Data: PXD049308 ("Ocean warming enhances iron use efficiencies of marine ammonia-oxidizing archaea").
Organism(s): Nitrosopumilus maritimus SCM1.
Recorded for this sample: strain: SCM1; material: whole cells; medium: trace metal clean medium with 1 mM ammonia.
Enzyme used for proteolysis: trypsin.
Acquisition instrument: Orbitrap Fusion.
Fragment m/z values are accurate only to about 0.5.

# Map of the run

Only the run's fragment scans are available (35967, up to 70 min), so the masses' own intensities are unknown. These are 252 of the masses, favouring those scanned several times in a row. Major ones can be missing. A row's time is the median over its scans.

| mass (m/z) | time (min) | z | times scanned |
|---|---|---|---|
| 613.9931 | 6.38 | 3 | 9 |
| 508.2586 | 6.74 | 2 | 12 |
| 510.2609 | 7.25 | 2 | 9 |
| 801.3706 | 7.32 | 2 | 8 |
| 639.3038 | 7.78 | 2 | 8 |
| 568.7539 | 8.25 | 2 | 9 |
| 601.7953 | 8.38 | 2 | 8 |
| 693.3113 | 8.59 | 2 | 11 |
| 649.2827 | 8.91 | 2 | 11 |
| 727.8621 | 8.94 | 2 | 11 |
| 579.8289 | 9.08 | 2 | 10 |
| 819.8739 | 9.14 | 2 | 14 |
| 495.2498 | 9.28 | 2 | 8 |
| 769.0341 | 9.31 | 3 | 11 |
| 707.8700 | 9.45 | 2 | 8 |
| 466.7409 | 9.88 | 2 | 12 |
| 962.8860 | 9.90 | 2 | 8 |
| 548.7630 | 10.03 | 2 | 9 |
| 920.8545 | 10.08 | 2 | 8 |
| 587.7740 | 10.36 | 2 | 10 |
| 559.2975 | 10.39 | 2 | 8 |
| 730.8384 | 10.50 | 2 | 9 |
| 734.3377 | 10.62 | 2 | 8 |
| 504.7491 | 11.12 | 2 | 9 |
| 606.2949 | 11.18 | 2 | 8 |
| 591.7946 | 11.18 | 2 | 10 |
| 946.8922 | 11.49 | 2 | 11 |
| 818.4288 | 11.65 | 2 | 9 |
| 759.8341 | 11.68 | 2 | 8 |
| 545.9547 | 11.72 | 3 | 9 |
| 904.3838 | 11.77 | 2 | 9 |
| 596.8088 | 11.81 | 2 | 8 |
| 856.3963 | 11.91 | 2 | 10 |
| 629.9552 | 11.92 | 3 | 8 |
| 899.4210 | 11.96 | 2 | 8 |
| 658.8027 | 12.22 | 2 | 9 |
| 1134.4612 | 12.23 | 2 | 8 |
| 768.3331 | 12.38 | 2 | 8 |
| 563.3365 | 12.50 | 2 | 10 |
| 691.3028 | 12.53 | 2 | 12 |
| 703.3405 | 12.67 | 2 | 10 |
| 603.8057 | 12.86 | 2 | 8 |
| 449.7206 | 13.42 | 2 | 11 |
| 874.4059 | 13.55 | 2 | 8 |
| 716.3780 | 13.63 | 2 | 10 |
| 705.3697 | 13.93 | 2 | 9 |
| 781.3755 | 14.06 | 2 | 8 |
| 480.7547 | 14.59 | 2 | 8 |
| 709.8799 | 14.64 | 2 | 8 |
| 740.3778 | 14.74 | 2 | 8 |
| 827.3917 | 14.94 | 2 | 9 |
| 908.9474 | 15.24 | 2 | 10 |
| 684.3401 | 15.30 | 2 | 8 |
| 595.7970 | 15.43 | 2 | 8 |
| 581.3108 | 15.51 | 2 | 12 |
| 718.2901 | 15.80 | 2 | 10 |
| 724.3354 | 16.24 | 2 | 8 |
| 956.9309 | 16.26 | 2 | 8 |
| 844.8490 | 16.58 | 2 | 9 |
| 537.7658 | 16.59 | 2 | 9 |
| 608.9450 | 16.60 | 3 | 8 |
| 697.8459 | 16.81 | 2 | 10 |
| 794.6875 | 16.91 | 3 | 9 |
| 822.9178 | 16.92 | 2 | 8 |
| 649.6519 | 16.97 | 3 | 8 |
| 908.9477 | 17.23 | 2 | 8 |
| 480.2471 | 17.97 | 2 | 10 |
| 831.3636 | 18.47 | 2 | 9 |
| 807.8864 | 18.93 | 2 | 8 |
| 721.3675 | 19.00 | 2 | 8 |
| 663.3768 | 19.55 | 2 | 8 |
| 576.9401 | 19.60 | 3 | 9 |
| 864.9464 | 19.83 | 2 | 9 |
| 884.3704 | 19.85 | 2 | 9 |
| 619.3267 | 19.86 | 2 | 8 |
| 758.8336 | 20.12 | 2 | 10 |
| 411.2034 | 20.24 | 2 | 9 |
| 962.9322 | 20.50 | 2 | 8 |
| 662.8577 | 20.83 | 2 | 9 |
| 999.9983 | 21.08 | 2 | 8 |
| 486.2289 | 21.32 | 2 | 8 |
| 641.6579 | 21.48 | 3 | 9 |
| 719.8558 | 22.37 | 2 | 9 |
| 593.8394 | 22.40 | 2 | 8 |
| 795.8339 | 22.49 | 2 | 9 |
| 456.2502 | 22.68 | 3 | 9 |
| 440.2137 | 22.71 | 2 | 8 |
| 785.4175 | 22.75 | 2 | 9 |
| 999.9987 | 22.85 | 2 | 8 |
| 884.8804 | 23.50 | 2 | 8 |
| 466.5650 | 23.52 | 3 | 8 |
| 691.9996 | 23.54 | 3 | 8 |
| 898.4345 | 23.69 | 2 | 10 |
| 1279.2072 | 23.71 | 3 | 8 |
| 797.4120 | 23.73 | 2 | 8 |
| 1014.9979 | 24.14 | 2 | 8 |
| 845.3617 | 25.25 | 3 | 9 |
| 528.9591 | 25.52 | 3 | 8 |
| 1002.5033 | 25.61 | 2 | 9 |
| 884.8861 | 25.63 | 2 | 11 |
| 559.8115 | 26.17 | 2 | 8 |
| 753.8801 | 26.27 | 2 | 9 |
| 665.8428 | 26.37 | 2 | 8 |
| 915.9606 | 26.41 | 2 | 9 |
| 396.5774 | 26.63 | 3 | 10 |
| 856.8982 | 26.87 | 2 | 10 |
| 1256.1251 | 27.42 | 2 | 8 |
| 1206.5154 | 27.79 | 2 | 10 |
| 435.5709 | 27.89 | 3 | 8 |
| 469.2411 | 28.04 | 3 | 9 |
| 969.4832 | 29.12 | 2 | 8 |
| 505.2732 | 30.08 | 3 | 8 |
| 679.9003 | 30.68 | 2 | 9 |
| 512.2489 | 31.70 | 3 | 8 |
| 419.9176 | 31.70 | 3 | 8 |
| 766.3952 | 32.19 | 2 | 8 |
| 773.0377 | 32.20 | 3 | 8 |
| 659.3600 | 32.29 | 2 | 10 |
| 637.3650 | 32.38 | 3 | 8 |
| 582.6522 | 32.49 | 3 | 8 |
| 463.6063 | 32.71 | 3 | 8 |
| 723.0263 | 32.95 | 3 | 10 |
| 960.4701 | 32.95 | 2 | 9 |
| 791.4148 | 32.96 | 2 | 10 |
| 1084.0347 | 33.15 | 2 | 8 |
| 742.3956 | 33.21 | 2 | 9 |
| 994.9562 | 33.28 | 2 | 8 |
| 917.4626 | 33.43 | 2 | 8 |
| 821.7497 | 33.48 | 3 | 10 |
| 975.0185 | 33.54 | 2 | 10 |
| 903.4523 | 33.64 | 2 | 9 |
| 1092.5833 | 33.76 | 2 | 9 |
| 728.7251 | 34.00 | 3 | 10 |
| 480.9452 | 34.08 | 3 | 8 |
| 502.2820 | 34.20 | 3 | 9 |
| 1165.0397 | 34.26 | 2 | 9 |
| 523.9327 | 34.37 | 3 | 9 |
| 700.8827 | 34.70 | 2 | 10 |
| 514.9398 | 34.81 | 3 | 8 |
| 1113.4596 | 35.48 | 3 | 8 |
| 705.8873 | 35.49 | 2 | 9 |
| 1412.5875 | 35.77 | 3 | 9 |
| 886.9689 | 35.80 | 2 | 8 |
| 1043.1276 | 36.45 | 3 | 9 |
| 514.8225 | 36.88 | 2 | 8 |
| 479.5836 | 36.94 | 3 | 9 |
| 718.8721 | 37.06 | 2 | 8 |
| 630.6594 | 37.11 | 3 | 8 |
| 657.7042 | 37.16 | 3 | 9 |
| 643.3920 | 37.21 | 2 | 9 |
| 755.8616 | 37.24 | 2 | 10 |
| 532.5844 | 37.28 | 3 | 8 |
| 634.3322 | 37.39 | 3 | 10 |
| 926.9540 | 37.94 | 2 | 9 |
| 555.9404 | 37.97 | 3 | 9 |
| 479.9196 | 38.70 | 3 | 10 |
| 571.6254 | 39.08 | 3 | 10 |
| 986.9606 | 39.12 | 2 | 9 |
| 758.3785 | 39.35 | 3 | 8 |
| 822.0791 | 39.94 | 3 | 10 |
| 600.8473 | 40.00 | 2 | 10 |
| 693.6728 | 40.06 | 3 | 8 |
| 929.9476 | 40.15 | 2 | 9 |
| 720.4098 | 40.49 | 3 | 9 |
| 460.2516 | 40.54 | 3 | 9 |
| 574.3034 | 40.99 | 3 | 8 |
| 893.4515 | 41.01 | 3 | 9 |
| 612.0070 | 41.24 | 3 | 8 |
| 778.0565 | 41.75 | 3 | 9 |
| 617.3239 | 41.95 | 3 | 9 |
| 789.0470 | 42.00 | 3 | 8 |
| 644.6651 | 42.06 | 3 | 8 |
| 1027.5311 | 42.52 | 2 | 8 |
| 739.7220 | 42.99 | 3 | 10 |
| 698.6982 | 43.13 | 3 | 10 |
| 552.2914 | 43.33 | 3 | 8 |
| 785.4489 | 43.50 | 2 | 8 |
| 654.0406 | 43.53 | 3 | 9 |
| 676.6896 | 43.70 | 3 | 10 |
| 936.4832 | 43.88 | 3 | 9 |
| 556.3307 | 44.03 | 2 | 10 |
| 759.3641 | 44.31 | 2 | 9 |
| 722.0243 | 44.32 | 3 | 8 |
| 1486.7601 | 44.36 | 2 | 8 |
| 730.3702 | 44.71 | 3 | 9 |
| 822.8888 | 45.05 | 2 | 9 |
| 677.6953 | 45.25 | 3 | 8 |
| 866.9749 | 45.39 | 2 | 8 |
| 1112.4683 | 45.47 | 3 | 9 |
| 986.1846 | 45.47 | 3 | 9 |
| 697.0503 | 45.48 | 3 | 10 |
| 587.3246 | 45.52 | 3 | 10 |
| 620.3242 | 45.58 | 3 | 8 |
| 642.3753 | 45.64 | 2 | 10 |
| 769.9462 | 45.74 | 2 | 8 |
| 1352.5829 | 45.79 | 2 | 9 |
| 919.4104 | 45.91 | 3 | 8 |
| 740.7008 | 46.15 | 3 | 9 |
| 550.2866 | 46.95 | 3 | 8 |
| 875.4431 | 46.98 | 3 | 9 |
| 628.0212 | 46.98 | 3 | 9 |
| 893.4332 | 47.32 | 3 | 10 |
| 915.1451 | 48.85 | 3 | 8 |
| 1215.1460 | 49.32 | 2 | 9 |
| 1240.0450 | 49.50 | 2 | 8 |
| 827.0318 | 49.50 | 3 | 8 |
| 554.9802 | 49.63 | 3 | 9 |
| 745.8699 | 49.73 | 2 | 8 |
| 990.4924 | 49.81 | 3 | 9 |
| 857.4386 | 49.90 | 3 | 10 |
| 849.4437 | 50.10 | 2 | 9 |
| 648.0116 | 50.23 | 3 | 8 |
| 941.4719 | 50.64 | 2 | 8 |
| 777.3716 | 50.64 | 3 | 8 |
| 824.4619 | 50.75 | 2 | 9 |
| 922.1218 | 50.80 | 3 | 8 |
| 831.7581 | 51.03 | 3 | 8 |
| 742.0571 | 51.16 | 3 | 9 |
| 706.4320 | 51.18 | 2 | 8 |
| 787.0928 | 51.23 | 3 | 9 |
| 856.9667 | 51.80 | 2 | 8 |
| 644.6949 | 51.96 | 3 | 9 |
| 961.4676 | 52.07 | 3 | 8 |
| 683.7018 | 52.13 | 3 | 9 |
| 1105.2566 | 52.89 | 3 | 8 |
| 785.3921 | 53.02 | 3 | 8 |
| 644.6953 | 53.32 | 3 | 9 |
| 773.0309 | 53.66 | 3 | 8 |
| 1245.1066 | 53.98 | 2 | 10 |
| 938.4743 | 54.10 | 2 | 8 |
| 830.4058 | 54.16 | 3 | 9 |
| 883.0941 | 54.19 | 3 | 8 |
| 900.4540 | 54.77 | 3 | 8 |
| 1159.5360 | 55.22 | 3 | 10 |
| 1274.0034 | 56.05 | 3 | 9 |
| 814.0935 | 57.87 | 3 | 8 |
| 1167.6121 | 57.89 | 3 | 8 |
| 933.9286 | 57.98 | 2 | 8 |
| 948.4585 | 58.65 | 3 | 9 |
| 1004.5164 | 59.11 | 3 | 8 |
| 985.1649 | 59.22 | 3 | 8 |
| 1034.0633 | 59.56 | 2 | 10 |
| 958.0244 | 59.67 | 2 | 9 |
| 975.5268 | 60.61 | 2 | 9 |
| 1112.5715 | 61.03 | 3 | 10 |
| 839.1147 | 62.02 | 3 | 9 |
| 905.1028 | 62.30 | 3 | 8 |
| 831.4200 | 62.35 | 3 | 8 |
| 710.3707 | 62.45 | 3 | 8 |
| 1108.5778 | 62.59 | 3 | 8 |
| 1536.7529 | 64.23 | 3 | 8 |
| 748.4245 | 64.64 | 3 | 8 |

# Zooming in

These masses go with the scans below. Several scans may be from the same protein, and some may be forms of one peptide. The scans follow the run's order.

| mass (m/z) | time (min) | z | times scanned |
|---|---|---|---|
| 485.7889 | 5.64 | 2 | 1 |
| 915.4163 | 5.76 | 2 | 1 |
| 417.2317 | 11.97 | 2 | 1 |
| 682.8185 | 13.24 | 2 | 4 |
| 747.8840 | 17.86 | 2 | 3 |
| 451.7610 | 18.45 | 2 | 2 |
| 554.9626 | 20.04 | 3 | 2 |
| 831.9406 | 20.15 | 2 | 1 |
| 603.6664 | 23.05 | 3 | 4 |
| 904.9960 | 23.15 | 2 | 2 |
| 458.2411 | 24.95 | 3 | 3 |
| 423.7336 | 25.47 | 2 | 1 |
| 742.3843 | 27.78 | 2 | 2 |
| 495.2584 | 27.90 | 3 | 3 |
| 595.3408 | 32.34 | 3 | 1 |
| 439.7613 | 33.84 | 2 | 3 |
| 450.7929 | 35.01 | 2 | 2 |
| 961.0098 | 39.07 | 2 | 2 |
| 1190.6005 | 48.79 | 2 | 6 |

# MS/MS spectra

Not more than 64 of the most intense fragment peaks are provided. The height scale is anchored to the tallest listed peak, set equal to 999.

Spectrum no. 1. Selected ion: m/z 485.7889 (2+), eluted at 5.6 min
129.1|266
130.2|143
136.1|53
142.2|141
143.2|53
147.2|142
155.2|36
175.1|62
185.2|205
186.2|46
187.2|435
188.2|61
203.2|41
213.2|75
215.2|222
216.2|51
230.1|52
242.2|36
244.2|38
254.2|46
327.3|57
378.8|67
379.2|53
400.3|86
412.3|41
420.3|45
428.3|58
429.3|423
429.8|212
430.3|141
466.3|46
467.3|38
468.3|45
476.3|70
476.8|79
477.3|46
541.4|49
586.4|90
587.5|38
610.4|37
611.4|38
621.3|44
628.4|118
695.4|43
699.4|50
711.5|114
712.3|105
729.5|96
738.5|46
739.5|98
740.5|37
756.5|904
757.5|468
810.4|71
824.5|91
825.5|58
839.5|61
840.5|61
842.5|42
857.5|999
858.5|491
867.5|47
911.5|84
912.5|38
Best match: ITGIRPGEK, probability 99%
Source protein: Polysaccharide biosynthesis protein CapD (Nmar_0117, A9A156)
What each peak is: {"y8": 857.5, "y7": 756.5, "y8 iso1": 858.5, "y7 iso1": 757.5, "a2": 187.2, "y8(2+)": 429.3, "y1-18": 129.1, "b2": 215.2, "y1": 147.2, "y4": 430.3, "y7-17": 739.5, "b8": 824.5, "y5": 586.4, "y7(2+)": 378.8, "y8-17": 840.5, "y8-18": 839.5, "b8 iso1": 825.5, "y6": 699.4, "b5": 541.4, "b3-18": 254.2, "y7-18": 738.5, "b6-17": 621.3, "b7": 695.4, "y4-18": 412.3, "y5 iso1": 587.5, "a3": 244.2, "y7-17 iso1": 740.5, "a6": 610.4}

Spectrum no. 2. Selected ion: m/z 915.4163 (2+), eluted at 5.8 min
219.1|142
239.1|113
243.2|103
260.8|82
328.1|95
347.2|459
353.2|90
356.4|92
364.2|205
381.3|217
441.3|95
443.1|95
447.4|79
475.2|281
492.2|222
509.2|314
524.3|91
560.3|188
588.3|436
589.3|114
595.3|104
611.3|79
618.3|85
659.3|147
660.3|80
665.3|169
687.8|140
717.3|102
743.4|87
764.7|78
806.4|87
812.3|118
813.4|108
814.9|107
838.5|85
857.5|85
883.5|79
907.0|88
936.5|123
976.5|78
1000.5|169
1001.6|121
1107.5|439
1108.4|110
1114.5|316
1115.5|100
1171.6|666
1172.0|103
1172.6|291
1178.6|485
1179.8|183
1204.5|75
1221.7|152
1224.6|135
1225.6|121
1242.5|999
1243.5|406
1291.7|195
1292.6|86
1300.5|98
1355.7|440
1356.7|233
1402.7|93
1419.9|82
Best match: M[Oxidation]TSSC[Carbamidomethyl]C[Carbamidomethyl]VTNNLQASLK, probability 60%
What each peak is: {"b10": 1171.6, "y3": 347.2, "y6": 659.3, "y2-17": 243.2, "b6": 743.4, "y6 iso1": 660.3}

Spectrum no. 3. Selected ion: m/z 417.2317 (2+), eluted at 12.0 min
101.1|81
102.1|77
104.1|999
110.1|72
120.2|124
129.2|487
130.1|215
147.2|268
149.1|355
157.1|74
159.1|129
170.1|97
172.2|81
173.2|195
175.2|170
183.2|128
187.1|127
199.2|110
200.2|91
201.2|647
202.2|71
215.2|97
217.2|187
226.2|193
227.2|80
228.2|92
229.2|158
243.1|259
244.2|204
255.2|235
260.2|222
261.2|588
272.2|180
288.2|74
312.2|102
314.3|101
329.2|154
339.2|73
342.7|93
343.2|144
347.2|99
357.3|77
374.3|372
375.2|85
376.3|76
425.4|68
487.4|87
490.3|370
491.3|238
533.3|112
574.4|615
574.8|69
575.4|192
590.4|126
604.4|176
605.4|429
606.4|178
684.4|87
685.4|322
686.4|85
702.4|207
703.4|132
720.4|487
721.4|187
Best match: MQSILNK, probability 99%
Source protein: Polysaccharide biosynthesis protein CapD (Nmar_0117, A9A156)
What each peak is: {"y5": 574.4, "y2": 261.2, "y1-18": 129.2, "y3": 374.3, "y6-17": 685.4, "y1": 147.2, "b2-17 or y2-18": 243.1, "b2": 260.2, "y6": 702.4, "b3-18": 329.2, "b3": 347.2, "y6-18": 684.4, "y4": 487.4, "y3 iso1": 375.2, "y6-17 iso1": 686.4, "y3-17": 357.3}

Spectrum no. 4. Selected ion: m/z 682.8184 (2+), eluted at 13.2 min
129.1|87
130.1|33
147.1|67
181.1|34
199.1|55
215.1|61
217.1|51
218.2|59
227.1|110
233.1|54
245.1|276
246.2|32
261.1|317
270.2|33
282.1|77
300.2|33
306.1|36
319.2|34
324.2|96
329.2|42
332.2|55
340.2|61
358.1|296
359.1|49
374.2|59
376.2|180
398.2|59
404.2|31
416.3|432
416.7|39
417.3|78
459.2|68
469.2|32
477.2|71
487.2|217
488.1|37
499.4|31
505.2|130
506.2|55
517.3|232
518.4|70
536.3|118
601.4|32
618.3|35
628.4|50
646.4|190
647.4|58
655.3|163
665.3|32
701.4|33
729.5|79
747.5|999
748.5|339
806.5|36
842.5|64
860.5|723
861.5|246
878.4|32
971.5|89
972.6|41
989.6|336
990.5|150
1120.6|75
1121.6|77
Best match: EDMEITETPTAK, probability 99%
Source protein: Uncharacterized protein (Nmar_1184, A9A5S5)
What each peak is: {"y7": 747.5, "y8": 860.5, "y4": 416.3, "y7 iso1": 748.5, "y9": 989.6, "b3-18": 358.1, "b2": 245.1, "y8 iso1": 861.5, "y5": 517.3, "b4-18": 487.2, "y6": 646.4, "b3": 376.2, "y9 iso1": 990.5, "b4": 505.2, "b2-18": 227.1, "y9-18": 971.5, "y1-18": 129.1, "y7-18": 729.5, "y10": 1120.6, "a4": 477.2, "y5 iso1": 518.4, "y1": 147.1, "y8-18": 842.5, "y7(2+)": 374.2, "y4-18": 398.2, "y2": 218.2, "y6 iso1": 647.4, "b4 iso1": 506.2, "a2": 217.1, "y6-18": 628.4, "b5": 618.3, "y3": 319.2, "b6-18": 701.4, "y5-18": 499.4}

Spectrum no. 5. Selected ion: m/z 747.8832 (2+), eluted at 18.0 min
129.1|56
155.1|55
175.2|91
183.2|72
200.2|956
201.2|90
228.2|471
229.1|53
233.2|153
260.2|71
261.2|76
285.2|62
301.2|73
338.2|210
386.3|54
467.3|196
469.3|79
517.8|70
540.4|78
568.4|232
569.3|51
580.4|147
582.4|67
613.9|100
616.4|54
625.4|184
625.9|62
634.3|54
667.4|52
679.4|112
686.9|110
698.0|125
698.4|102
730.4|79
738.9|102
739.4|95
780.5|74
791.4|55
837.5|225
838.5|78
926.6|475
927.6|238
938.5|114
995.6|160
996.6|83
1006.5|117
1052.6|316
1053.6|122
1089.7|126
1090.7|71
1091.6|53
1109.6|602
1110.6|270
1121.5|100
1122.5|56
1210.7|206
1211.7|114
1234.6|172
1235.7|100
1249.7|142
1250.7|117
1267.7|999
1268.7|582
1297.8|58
Best match: NIGTGGGTGTVIEYR, probability 99%
Source protein: 3-isopropylmalate dehydratase (Nmar_0422, A9A5B9)
What each peak is: {"y13": 1267.7, "a2": 200.2, "y11": 1109.6, "y13 iso1": 1268.7, "b2": 228.2, "y10": 1052.6, "y11 iso1": 1110.6, "y7": 837.5, "y2": 338.2, "y12": 1210.7, "y3": 467.3, "y13-18(2+)": 625.4, "y9": 995.6, "y4": 580.4, "y13-18": 1249.7, "y10 iso1": 1053.6, "y8": 938.5, "y12 iso1": 1211.7, "y5": 679.4, "b9-17": 698.4, "p-18(2+)": 738.9, "y1": 175.2, "y9 iso1": 996.6, "y7 iso1": 838.5, "b7-17": 540.4, "y6": 780.5, "y10-18(2+)": 517.8, "b3": 285.2, "y13(2+)": 634.3, "b4": 386.3}

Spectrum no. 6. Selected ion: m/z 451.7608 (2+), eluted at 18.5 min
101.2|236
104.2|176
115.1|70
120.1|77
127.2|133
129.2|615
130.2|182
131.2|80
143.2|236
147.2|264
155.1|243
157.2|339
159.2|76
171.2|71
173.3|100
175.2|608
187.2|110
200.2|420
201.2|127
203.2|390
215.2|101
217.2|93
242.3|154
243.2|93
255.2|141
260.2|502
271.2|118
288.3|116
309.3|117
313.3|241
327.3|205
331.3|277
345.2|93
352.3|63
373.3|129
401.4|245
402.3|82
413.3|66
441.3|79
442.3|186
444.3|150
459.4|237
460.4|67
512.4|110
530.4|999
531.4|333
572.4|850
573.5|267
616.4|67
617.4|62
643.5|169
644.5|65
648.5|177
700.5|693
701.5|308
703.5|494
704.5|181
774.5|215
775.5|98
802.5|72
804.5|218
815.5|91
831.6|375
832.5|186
Best match: AGAMLQALK, probability 99%
Source protein: anthranilate synthase (Nmar_0911, A9A296)
What each peak is: {"y5": 572.4, "b2": 129.2, "y2": 260.2, "y6": 703.5, "b3": 200.2, "y8": 831.6, "y3": 331.3, "y5 iso1": 573.5, "y1": 147.2, "y3-18 or b4-18": 313.3, "y4": 459.4, "a2": 101.2, "y7": 774.5, "y4-17": 442.3, "y8 iso1": 832.5, "y6 iso1": 704.5, "imm(M)": 104.2, "b7": 643.5, "y2-18": 242.3, "b5": 444.3, "y7 iso1": 775.5, "y4-18": 441.3, "y4 iso1": 460.4, "b7 iso1": 644.5, "y6(2+)": 352.3}

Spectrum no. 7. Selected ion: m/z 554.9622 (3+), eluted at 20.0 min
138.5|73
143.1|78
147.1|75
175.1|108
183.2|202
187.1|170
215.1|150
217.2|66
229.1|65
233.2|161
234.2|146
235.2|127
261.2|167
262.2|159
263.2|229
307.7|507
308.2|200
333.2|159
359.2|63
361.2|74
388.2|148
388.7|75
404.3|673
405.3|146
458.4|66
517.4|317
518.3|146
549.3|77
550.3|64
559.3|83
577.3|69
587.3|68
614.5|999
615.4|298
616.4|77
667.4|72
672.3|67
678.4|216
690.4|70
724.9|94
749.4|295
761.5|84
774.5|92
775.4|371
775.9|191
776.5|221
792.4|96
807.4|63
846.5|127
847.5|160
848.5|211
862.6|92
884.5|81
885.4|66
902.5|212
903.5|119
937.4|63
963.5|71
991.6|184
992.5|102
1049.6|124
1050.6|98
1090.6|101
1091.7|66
Best match: ITDDKVETFPIAGTR, probability 99%
Source protein: anthranilate synthase (Nmar_0911, A9A296)
What each peak is: {"y6": 614.5, "y4": 404.3, "y6(2+)": 307.7, "y14(2+)": 775.4, "y5": 517.4, "y6 iso1": 615.4, "b8": 902.5, "y9": 991.6, "a2": 187.1, "y3": 333.2, "b2": 215.1, "y5 iso1": 518.3, "y4 iso1": 405.3, "b9": 1049.6, "b8 iso1": 903.5, "y1": 175.1, "y9 iso1": 992.5, "y10": 1090.6, "b9 iso1": 1050.6, "y13(2+)": 724.9, "y8": 862.6, "y7": 761.5, "b8-18": 884.5, "y12(2+)": 667.4, "b6": 672.3, "y10 iso1": 1091.7}

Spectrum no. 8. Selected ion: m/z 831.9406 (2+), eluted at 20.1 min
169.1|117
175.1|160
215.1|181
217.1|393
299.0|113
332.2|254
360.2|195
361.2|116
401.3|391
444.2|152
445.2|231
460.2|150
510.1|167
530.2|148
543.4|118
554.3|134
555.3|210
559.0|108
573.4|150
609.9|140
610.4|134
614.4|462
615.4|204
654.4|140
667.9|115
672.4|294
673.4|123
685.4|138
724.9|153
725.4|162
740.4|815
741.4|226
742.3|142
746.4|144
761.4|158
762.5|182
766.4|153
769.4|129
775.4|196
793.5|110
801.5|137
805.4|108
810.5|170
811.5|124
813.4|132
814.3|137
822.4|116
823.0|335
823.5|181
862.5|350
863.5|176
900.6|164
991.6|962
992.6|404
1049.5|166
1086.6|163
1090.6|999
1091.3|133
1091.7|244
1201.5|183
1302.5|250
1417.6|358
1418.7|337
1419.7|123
The same neutral mass as scan 7, at another charge and at about the same time. Recurring here: that scan's y1, y6, y7, y8, y9, y10, y13(2+) and y14(2+).
Best match: ITDDKVETFPIAGTR, probability 99%
Source protein: anthranilate synthase (Nmar_0911, A9A296)
What each peak is: {"y10": 1090.6, "y9": 991.6, "y6": 614.4, "y9 iso1": 992.6, "b7(2+)": 401.3, "y8": 862.5, "p-18(2+)": 823.0, "b6": 672.4, "b4": 445.2, "b5-18": 555.3, "y6 iso1": 615.4, "y14(2+)": 775.4, "b2": 215.1, "y8 iso1": 863.5, "b9": 1049.5, "y1": 175.1, "y7": 761.4, "y13(2+)": 724.9, "b5": 573.4, "b6-18": 654.4, "y11(2+)": 609.9, "b7": 801.5, "b6 iso1": 673.4}

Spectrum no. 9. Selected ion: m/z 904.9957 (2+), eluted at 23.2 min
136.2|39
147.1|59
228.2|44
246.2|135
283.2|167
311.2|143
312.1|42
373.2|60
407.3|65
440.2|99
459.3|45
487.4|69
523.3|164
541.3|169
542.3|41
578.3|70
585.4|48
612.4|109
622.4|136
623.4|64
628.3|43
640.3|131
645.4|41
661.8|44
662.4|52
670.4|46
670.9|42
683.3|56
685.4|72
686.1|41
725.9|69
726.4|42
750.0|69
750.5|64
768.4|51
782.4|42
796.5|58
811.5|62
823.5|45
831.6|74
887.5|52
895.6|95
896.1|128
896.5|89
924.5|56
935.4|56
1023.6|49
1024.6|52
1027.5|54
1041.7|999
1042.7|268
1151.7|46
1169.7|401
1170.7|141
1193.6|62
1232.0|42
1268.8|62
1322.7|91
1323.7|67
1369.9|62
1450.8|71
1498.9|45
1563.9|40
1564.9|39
Best match: YFETVKPISQEQIVK, probability 99%
Source protein: Polysaccharide biosynthesis protein CapD (Nmar_0117, A9A156)
What each peak is: {"y9": 1041.7, "y10": 1169.7, "y9 iso1": 1042.7, "b4": 541.3, "a2": 283.2, "b4-18": 523.3, "b2": 311.2, "y10 iso1": 1170.7, "b5-18": 622.4, "y2": 246.2, "b5": 640.3, "p-18(2+)": 896.1, "a5": 612.4, "b3": 440.2, "b11": 1322.7, "y7": 831.6, "y12(2+)": 685.4, "b12": 1450.8, "y4": 487.4, "y13(2+)": 750.0, "b11 iso1": 1323.7, "y7-18(2+)": 407.3, "b6-18": 750.5, "b5-18 iso1": 623.4, "b10": 1193.6, "y12": 1369.9, "y11": 1268.8, "y1": 147.1, "y9-17": 1024.6, "b6": 768.4, "y9-18": 1023.6, "y10(2+)": 585.4, "y10-18": 1151.7, "y13": 1498.9, "y2-18": 228.2, "b4 iso1": 542.3, "b13": 1563.9, "b13 iso1": 1564.9}

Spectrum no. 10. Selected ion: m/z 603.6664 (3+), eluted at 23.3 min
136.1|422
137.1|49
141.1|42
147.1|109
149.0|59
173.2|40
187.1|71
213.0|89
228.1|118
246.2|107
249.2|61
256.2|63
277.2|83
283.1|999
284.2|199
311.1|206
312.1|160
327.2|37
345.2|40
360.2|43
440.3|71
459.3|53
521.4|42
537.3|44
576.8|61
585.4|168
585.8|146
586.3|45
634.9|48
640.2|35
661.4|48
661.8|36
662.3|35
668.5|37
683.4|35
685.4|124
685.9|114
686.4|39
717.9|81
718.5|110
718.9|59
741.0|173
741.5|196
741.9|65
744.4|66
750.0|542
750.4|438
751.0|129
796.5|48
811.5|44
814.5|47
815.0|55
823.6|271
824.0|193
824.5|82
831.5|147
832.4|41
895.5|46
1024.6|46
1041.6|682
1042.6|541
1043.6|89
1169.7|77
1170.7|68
Same neutral mass as scan 9, at another charge and at about the same time. Shared peaks include that scan's y1, y2, y7, y9, y10, y10(2+), y12(2+) and y13(2+).
Best match: YFETVKPISQEQIVK, probability 99%
Source protein: Polysaccharide biosynthesis protein CapD (Nmar_0117, A9A156)
What each peak is: {"a2": 283.1, "y9": 1041.6, "y13(2+)": 750.0, "y9 iso1": 1042.6, "imm(Y)": 136.1, "b2": 311.1, "y13-18(2+)": 741.0, "y10(2+)": 585.4, "y7": 831.5, "y12(2+)": 685.4, "y2-18": 228.1, "y1": 147.1, "y2": 246.2, "y10": 1169.7, "b3": 440.3, "y10 iso1": 1170.7, "y6": 744.4, "y11(2+)": 634.9, "y9-17": 1024.6, "y9(2+)": 521.4, "y7 iso1": 832.4, "b11(2+)": 661.8, "b5": 640.2}

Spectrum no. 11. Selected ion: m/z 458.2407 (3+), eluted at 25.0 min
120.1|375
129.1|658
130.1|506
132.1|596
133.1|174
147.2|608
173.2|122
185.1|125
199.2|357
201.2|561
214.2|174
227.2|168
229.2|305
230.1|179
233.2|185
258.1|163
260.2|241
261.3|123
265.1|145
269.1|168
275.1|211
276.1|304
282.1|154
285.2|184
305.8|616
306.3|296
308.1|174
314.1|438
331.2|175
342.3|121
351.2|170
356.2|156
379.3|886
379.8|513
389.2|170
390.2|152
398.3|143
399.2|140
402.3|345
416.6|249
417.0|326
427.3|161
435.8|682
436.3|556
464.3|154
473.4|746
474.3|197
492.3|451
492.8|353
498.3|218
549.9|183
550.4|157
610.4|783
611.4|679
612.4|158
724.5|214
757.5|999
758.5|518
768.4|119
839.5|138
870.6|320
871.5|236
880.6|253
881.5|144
Best match: NC[Carbamidomethyl]DIIFHAAALK, probability 99%
Source protein: Polysaccharide biosynthesis protein CapD (Nmar_0117, A9A156)
What each peak is: {"y7": 757.5, "y7(2+)": 379.3, "y6": 610.4, "y5": 473.4, "y8(2+)": 435.8, "y1-18": 129.1, "y6(2+)": 305.8, "y1": 147.2, "y7 iso1": 758.5, "y9(2+)": 492.3, "imm(F)": 120.1, "y4": 402.3, "y8": 870.6, "y2": 260.2, "b2": 275.1, "y5 iso1": 474.3, "y10(2+)": 549.9, "y3": 331.2, "b2-17": 258.1}

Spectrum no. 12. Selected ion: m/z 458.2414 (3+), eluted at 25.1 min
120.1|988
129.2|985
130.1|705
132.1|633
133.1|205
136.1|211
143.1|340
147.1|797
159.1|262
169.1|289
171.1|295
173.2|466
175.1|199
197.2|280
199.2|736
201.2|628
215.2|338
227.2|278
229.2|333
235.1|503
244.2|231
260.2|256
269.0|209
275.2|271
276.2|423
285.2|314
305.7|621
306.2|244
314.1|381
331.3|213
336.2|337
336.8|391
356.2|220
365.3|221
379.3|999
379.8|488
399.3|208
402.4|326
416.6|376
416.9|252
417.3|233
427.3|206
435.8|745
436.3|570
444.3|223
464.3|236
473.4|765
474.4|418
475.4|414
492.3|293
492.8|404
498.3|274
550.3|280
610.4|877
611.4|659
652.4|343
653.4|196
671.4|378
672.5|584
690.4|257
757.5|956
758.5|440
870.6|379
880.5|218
The same precursor as scan 11 and at about the same time. Recurring here: that scan's y6, y6(2+), y7, y7(2+), y8, y8(2+), y9(2+) and y10(2+).
Best match: NC[Carbamidomethyl]DIIFHAAALK, probability 99%
Source protein: Polysaccharide biosynthesis protein CapD (Nmar_0117, A9A156)
What each peak is: {"y7(2+)": 379.3, "imm(F)": 120.1, "y1-18": 129.2, "y7": 757.5, "y6": 610.4, "y1": 147.1, "y5": 473.4, "y8(2+)": 435.8, "y6(2+)": 305.7, "y7 iso1": 758.5, "y9(2+)": 492.8, "y8": 870.6, "y4": 402.4, "y10(2+)": 550.3, "b2": 275.2, "y2": 260.2, "y3": 331.3}

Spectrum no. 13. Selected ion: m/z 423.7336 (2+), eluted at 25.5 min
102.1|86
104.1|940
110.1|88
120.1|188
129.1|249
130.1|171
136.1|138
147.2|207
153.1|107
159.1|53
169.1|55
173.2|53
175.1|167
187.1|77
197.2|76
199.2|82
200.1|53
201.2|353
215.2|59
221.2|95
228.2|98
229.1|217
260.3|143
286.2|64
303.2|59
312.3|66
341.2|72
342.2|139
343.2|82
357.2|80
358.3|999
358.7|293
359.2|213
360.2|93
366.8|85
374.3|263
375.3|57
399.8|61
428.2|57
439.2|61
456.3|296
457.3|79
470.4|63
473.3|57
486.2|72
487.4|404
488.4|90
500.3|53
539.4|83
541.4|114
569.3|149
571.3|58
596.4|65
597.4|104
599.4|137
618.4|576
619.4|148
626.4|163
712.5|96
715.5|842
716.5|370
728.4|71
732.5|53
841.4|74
Best match: MPMLNLK, probability 99%
Source protein: Polysaccharide biosynthesis protein CapD (Nmar_0117, A9A156)
What each peak is: {"y6(2+)": 358.3, "y6": 715.5, "y5": 618.4, "y4": 487.4, "y6 iso1": 716.5, "a2": 201.2, "y3": 374.3, "y1-18": 129.1, "b2": 229.1, "y1": 147.2, "b5-18": 569.3, "y5 iso1": 619.4, "y2": 260.3, "b3-18": 342.2, "b3": 360.2, "y4 iso1": 488.4, "y3-17": 357.2, "y4-17": 470.4, "y3 iso1": 375.3, "b4": 473.3}

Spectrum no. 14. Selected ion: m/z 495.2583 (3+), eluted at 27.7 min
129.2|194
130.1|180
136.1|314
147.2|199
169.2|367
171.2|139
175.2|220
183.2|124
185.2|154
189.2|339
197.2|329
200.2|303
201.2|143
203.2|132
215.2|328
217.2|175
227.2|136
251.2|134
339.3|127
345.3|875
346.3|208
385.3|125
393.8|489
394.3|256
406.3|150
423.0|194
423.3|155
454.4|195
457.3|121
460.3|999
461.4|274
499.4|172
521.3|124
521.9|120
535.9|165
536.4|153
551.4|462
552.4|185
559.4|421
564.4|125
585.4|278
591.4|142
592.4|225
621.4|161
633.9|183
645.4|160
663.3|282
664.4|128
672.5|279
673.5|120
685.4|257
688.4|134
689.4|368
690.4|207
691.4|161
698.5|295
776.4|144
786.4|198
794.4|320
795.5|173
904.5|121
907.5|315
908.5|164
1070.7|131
Best match: ELAEHTMLVDLGR, probability 99%
Source protein: anthranilate synthase (Nmar_0911, A9A296)
What each peak is: {"y4": 460.3, "y3": 345.3, "y5": 559.4, "a2": 215.2, "b7-18": 794.4, "b8-18": 907.5, "b6-18": 663.3, "y6": 672.5, "y4 iso1": 461.4, "y1": 175.2, "b8-18(2+)": 454.4, "b7-18 iso1": 795.5, "b8-18 iso1": 908.5, "y11(2+)": 621.4, "b6-18 iso1": 664.4, "y9(2+)": 521.3, "y8": 904.5, "y6 iso1": 673.5}

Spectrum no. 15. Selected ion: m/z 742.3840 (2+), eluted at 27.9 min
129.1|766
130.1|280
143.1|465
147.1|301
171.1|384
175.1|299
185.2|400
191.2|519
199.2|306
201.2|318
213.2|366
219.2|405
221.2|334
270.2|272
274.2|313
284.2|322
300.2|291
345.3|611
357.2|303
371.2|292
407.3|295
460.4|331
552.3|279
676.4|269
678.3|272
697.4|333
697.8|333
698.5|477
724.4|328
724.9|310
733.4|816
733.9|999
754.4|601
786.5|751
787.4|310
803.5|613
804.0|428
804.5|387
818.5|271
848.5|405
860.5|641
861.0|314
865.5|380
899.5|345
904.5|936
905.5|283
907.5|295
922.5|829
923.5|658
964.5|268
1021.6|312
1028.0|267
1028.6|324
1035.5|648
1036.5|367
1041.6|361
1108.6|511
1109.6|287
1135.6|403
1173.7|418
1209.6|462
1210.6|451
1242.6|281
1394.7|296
The same neutral mass as scan 14, in a different charge state and at about the same time. Recurring here: scan 14's y1, y3, y4 and y8.
Best match: ELAEHTMLVDLGR, probability 99%
Source protein: anthranilate synthase (Nmar_0911, A9A296)
What each peak is: {"y8": 904.5, "p-18(2+)": 733.4, "y7": 803.5, "y3": 345.3, "y9": 1041.6, "y4": 460.4, "y1": 175.1, "b8-18": 907.5, "y8 iso1": 905.5, "a5": 552.3, "y12(2+)": 678.3}

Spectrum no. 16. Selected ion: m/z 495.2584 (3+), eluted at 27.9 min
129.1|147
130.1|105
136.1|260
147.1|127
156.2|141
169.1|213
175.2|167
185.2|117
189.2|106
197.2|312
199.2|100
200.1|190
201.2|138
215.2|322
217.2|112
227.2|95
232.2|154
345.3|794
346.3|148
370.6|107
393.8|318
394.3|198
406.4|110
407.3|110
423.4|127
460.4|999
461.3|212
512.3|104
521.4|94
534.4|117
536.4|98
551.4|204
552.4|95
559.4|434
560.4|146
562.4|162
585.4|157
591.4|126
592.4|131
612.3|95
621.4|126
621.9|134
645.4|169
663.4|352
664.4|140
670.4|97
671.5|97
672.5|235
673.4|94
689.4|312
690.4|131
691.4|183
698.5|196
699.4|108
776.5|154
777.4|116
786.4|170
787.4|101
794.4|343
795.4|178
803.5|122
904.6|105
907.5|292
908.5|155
Same neutral mass as scan 15, in a different charge state and at about the same time. Recurring here: scan 15's y1, y3, y4, y7 and y8.
Best match: ELAEHTMLVDLGR, probability 99%
Source protein: anthranilate synthase (Nmar_0911, A9A296)
What each peak is: {"y4": 460.4, "y3": 345.3, "y5": 559.4, "b6-18": 663.4, "b7-18": 794.4, "a2": 215.2, "y6": 672.5, "y4 iso1": 461.3, "b7-18 iso1": 795.4, "y1": 175.2, "y2": 232.2, "y5 iso1": 560.4, "b6-18 iso1": 664.4, "y11(2+)": 621.4, "y7": 803.5, "y8": 904.6, "y6 iso1": 673.4, "y9(2+)": 521.4}

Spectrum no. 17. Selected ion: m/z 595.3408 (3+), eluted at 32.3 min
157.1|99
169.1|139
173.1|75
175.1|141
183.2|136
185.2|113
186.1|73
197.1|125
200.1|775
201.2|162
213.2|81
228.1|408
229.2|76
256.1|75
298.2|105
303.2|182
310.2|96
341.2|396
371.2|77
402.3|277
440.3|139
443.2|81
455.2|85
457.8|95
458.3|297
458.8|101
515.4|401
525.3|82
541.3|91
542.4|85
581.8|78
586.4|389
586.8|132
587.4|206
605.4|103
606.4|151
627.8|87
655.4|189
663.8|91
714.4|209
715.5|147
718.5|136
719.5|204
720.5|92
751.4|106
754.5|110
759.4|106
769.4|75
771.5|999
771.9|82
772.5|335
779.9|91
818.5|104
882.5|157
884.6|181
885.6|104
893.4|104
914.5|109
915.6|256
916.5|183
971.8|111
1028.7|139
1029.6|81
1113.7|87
Best match: NILVTGGTGSIGQALVQR, probability 99%
Source protein: Polysaccharide biosynthesis protein CapD (Nmar_0117, A9A156)
What each peak is: {"y7": 771.5, "a2": 200.1, "b2": 228.1, "y4": 515.4, "b3": 341.2, "y5": 586.4, "y3": 402.3, "y6": 714.4, "b7": 655.4, "y2": 303.2, "y8": 884.6, "b10-18": 882.5, "y1": 175.1, "y10": 1028.7, "b4": 440.3, "y7-17": 754.5, "y8 iso1": 885.6, "y1-18": 157.1, "b5": 541.3, "y10 iso1": 1029.6}

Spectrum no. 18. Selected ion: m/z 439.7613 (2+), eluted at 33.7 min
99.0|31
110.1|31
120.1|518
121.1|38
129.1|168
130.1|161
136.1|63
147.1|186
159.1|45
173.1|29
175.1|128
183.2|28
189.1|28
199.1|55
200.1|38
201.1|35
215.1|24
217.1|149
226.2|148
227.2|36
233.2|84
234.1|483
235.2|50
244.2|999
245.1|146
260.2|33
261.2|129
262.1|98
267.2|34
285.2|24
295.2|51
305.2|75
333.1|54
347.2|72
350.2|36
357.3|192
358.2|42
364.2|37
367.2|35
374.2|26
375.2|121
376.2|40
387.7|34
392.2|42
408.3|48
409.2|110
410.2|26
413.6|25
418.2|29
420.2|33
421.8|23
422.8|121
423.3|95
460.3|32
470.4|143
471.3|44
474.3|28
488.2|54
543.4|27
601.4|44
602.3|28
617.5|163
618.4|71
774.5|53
Best match: NFFIIPK, probability 99%
Source protein: Polysaccharide biosynthesis protein CapD (Nmar_0117, A9A156)
What each peak is: {"y2": 244.2, "imm(F)": 120.1, "a2": 234.1, "y3": 357.3, "y1": 147.1, "y1-18": 129.1, "y5": 617.5, "y2-18": 226.2, "y4": 470.4, "b3": 409.2, "b2": 262.1, "y4 iso1": 471.3, "y3 iso1": 358.2, "b3-17": 392.2, "b3 iso1": 410.2}

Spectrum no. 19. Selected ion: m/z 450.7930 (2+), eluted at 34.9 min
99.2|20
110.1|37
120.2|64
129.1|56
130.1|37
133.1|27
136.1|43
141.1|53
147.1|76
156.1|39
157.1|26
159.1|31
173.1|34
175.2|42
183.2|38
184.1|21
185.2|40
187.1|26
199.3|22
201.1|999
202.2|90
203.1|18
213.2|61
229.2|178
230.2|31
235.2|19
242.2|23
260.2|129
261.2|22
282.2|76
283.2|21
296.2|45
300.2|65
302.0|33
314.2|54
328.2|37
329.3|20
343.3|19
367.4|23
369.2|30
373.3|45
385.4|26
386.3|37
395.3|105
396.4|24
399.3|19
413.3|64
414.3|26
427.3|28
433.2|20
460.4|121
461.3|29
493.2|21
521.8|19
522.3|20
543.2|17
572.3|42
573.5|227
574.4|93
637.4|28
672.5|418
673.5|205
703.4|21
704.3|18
Best match: DIVLSIIK, probability 99%
Source protein: 3-isopropylmalate dehydratase (Nmar_0422, A9A5B9)
What each peak is: {"a2": 201.1, "y6": 672.5, "y5": 573.5, "y6 iso1": 673.5, "b2": 229.2, "y2": 260.2, "y4": 460.4, "y5 iso1": 574.4, "y1": 147.1, "a3": 300.2, "a4": 413.3, "y1-18": 129.1, "y3": 373.3, "b3": 328.2, "y4 iso1": 461.3, "y2-18": 242.2}

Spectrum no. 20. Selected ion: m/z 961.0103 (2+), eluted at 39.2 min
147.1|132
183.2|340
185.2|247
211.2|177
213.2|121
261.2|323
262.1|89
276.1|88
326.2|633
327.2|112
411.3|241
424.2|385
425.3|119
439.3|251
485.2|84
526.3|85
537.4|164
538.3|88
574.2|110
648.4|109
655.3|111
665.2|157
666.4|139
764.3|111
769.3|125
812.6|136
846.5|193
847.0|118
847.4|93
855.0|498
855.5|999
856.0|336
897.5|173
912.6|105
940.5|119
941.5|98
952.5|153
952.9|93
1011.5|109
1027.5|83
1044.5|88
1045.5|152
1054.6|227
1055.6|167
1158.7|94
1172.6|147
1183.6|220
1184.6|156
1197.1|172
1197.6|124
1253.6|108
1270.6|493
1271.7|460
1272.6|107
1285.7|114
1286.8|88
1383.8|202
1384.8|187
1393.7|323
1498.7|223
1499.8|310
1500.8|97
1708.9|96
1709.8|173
Best match: VIPLDLSENQFQIYNK, probability 99%
Source protein: anthranilate synthase (Nmar_0911, A9A296)
What each peak is: {"y14(2+)": 855.0, "y10": 1270.6, "y10 iso1": 1271.7, "y3": 424.2, "y2": 261.2, "a2": 185.2, "y8": 1054.6, "y12": 1498.7, "y9": 1183.6, "y11": 1383.8, "b12": 1384.8, "y8 iso1": 1055.6, "y4": 537.4, "y9 iso1": 1184.6, "y6": 812.6, "y1": 147.1, "b2": 213.2, "y3 iso1": 425.3, "y7": 940.5, "y5-17": 648.4, "y14": 1708.9}

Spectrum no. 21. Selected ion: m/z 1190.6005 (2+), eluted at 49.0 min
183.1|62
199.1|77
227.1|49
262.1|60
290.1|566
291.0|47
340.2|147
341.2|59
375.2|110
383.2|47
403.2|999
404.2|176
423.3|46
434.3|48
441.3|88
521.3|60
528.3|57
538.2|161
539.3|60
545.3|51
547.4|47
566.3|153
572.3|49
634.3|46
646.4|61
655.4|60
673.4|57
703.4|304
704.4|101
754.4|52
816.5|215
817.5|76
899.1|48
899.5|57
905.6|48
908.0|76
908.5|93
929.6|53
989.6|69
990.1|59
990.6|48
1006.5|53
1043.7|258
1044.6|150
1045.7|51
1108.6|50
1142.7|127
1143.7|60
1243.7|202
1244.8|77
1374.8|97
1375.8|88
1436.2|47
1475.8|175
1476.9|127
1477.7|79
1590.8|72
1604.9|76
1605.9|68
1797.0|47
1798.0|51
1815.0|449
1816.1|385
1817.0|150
Best match: C[Carbamidomethyl]ELYPLETMTVNIIGTNNVAK, probability 99%
Source protein: Polysaccharide biosynthesis protein CapD (Nmar_0117, A9A156)
What each peak is: {"b3": 403.2, "b2": 290.1, "y17": 1815.0, "y17 iso1": 1816.1, "y7": 703.4, "y10": 1043.7, "y8": 816.5, "y12": 1243.7, "b3 iso1": 404.2, "y14": 1475.8, "a4": 538.2, "b4": 566.3, "y10 iso1": 1044.6, "y14 iso1": 1476.9, "y11": 1142.7, "a3": 375.2, "y7 iso1": 704.4, "y13": 1374.8, "y13 iso1": 1375.8, "y12 iso1": 1244.8, "y15": 1604.9, "y8 iso1": 817.5, "y17(2+)": 908.0, "y18(2+)": 989.6, "y15 iso1": 1605.9, "y6": 646.4, "a2": 262.1, "y11 iso1": 1143.7, "y5-17": 528.3, "y9": 929.6, "b8": 1006.5, "y5": 545.3, "b7": 905.6, "y17-18(2+)": 899.1, "y17-18": 1797.0}

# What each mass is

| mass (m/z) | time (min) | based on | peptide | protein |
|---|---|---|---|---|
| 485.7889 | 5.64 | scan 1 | ITGIRPGEK | Polysaccharide biosynthesis protein CapD (A9A156) |
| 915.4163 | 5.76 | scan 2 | M[Oxidation]TSSC[Carbamidomethyl]C[Carbamidomethyl]VTNNLQASLK (uncertain) | - |
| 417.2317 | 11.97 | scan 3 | MQSILNK | Polysaccharide biosynthesis protein CapD (A9A156) |
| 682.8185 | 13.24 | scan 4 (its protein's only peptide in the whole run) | EDMEITETPTAK | Uncharacterized protein (A9A5S5) (rests on one peptide) |
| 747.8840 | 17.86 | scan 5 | NIGTGGGTGTVIEYR | 3-isopropylmalate dehydratase (A9A5B9) |
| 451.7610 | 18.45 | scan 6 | AGAMLQALK | anthranilate synthase (A9A296) |
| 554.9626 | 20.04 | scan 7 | ITDDKVETFPIAGTR | anthranilate synthase (A9A296) |
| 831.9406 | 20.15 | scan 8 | ITDDKVETFPIAGTR | anthranilate synthase (A9A296) |
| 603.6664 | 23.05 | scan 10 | YFETVKPISQEQIVK | Polysaccharide biosynthesis protein CapD (A9A156) |
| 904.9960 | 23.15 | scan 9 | YFETVKPISQEQIVK | Polysaccharide biosynthesis protein CapD (A9A156) |
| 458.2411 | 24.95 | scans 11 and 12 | NC[Carbamidomethyl]DIIFHAAALK | Polysaccharide biosynthesis protein CapD (A9A156) |
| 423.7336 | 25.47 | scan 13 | MPMLNLK | Polysaccharide biosynthesis protein CapD (A9A156) |
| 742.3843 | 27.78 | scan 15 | ELAEHTMLVDLGR | anthranilate synthase (A9A296) |
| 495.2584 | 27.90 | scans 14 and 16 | ELAEHTMLVDLGR | anthranilate synthase (A9A296) |
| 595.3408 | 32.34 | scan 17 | NILVTGGTGSIGQALVQR | Polysaccharide biosynthesis protein CapD (A9A156) |
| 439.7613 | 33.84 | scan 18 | NFFIIPK | Polysaccharide biosynthesis protein CapD (A9A156) |
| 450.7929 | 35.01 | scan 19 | DIVLSIIK | 3-isopropylmalate dehydratase (A9A5B9) |
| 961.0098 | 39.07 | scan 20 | VIPLDLSENQFQIYNK | anthranilate synthase (A9A296) |
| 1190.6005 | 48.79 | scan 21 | C[Carbamidomethyl]ELYPLETMTVNIIGTNNVAK | Polysaccharide biosynthesis protein CapD (A9A156) |

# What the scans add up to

- Scans 1, 3, 9, 10, 11, 12, 13, 17, 18 and 21: 8 peptides of Polysaccharide biosynthesis protein CapD (Nmar_0117, A9A156). These scans cover residues 1-7, 9-26, 77-88, 93-113, 229-235, 260-268, 287-293 and 315-329 of its 335 residues.
- Scans 5 and 19: 2 peptides of 3-isopropylmalate dehydratase (Nmar_0422, A9A5B9). These scans cover residues 184-206 of its 471 residues.
- Scans 6, 7, 8, 14, 15, 16 and 20: 4 peptides of anthranilate synthase (Nmar_0911, A9A296). These scans cover residues 11-26, 256-270, 292-304 and 437-445 of its 449 residues.